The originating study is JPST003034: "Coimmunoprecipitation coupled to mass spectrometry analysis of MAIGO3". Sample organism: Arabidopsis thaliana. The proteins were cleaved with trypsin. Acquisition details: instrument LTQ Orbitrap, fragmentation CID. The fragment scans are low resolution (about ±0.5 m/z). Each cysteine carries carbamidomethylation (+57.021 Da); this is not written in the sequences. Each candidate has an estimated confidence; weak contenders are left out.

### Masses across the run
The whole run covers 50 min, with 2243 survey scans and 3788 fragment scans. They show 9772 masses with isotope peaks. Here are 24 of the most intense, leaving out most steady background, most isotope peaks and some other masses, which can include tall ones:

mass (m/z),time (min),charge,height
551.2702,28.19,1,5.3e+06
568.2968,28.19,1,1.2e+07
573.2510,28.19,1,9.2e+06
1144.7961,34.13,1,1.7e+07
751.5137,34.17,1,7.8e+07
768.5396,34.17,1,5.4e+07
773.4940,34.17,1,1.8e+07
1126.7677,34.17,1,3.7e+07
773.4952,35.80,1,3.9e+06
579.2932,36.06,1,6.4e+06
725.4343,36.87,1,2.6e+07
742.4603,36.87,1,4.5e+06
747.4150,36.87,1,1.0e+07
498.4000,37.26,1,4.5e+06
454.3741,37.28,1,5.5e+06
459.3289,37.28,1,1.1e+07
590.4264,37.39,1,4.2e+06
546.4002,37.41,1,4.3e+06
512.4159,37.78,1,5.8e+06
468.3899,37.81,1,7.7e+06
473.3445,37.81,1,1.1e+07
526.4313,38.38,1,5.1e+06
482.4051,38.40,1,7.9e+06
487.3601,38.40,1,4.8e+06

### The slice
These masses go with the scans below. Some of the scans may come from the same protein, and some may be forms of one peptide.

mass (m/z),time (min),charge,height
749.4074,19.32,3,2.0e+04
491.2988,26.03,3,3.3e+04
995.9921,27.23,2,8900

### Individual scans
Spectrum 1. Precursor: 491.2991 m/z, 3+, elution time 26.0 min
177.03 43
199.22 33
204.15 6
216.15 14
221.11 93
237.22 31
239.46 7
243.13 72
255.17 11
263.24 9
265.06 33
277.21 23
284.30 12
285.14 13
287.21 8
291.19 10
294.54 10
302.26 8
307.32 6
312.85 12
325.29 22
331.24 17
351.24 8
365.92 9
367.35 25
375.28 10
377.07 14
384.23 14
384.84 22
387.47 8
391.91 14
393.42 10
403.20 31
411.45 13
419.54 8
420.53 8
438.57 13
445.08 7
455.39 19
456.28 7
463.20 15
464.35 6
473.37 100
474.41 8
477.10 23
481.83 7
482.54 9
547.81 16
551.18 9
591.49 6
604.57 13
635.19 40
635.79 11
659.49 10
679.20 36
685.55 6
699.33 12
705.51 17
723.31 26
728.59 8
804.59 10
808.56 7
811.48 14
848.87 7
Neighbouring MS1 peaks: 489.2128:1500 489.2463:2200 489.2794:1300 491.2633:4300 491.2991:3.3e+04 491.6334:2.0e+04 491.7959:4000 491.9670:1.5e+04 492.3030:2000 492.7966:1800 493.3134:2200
Annotation: none made
Likeliest peptide: unknown

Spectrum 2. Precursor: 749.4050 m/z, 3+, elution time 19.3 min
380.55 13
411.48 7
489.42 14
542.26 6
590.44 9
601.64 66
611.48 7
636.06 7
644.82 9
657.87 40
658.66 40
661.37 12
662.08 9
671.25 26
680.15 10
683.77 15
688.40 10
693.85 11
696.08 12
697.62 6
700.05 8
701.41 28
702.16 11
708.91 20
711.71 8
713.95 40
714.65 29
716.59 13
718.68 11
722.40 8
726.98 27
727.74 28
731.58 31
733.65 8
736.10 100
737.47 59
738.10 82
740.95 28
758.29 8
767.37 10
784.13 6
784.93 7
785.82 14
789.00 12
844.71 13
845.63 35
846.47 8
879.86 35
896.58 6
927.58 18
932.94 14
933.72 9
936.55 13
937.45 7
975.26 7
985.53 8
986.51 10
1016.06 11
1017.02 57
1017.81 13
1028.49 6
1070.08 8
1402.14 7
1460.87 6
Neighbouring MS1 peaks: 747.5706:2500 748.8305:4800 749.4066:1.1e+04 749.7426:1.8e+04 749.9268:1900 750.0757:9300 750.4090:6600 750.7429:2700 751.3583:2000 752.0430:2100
Annotation: [(411.48, "y7^2"), (601.64, "y10^2 or y16^3"), (636.06, "b12-H2O^2"), (644.82, "b12^2"), (657.87, "y11^2"), (701.41, "y12^2"), (711.71, "y19^3"), (845.63, "b8"), (846.47, "b8 M+1"), (986.51, "b18^2")]
Likeliest peptide: IIFAGDLDSLNEHFRAATKK, unlikely
Protein: Dehydrodolichyl diphosphate synthase 7 (At5g60500, Q8LED0), if the peptide is right

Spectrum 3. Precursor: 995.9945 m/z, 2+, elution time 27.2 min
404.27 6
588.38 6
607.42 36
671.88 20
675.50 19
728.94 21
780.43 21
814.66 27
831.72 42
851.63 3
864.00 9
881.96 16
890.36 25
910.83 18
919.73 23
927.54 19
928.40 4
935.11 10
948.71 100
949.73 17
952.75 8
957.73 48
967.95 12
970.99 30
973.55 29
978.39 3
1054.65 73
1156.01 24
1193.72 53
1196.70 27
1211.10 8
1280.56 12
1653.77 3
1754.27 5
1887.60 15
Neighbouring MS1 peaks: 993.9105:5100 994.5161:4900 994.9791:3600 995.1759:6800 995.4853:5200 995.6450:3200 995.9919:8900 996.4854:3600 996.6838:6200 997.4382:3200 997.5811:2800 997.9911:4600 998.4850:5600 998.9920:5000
Annotation: none made
Likeliest peptide: unknown

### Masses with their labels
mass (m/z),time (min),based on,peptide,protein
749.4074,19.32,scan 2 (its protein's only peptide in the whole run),IIFAGDLDSLNEHFRAATKK (only a guess),"At5g60500, if the peptide is right (rests on one peptide)"
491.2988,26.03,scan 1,unknown,-
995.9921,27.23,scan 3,unknown,-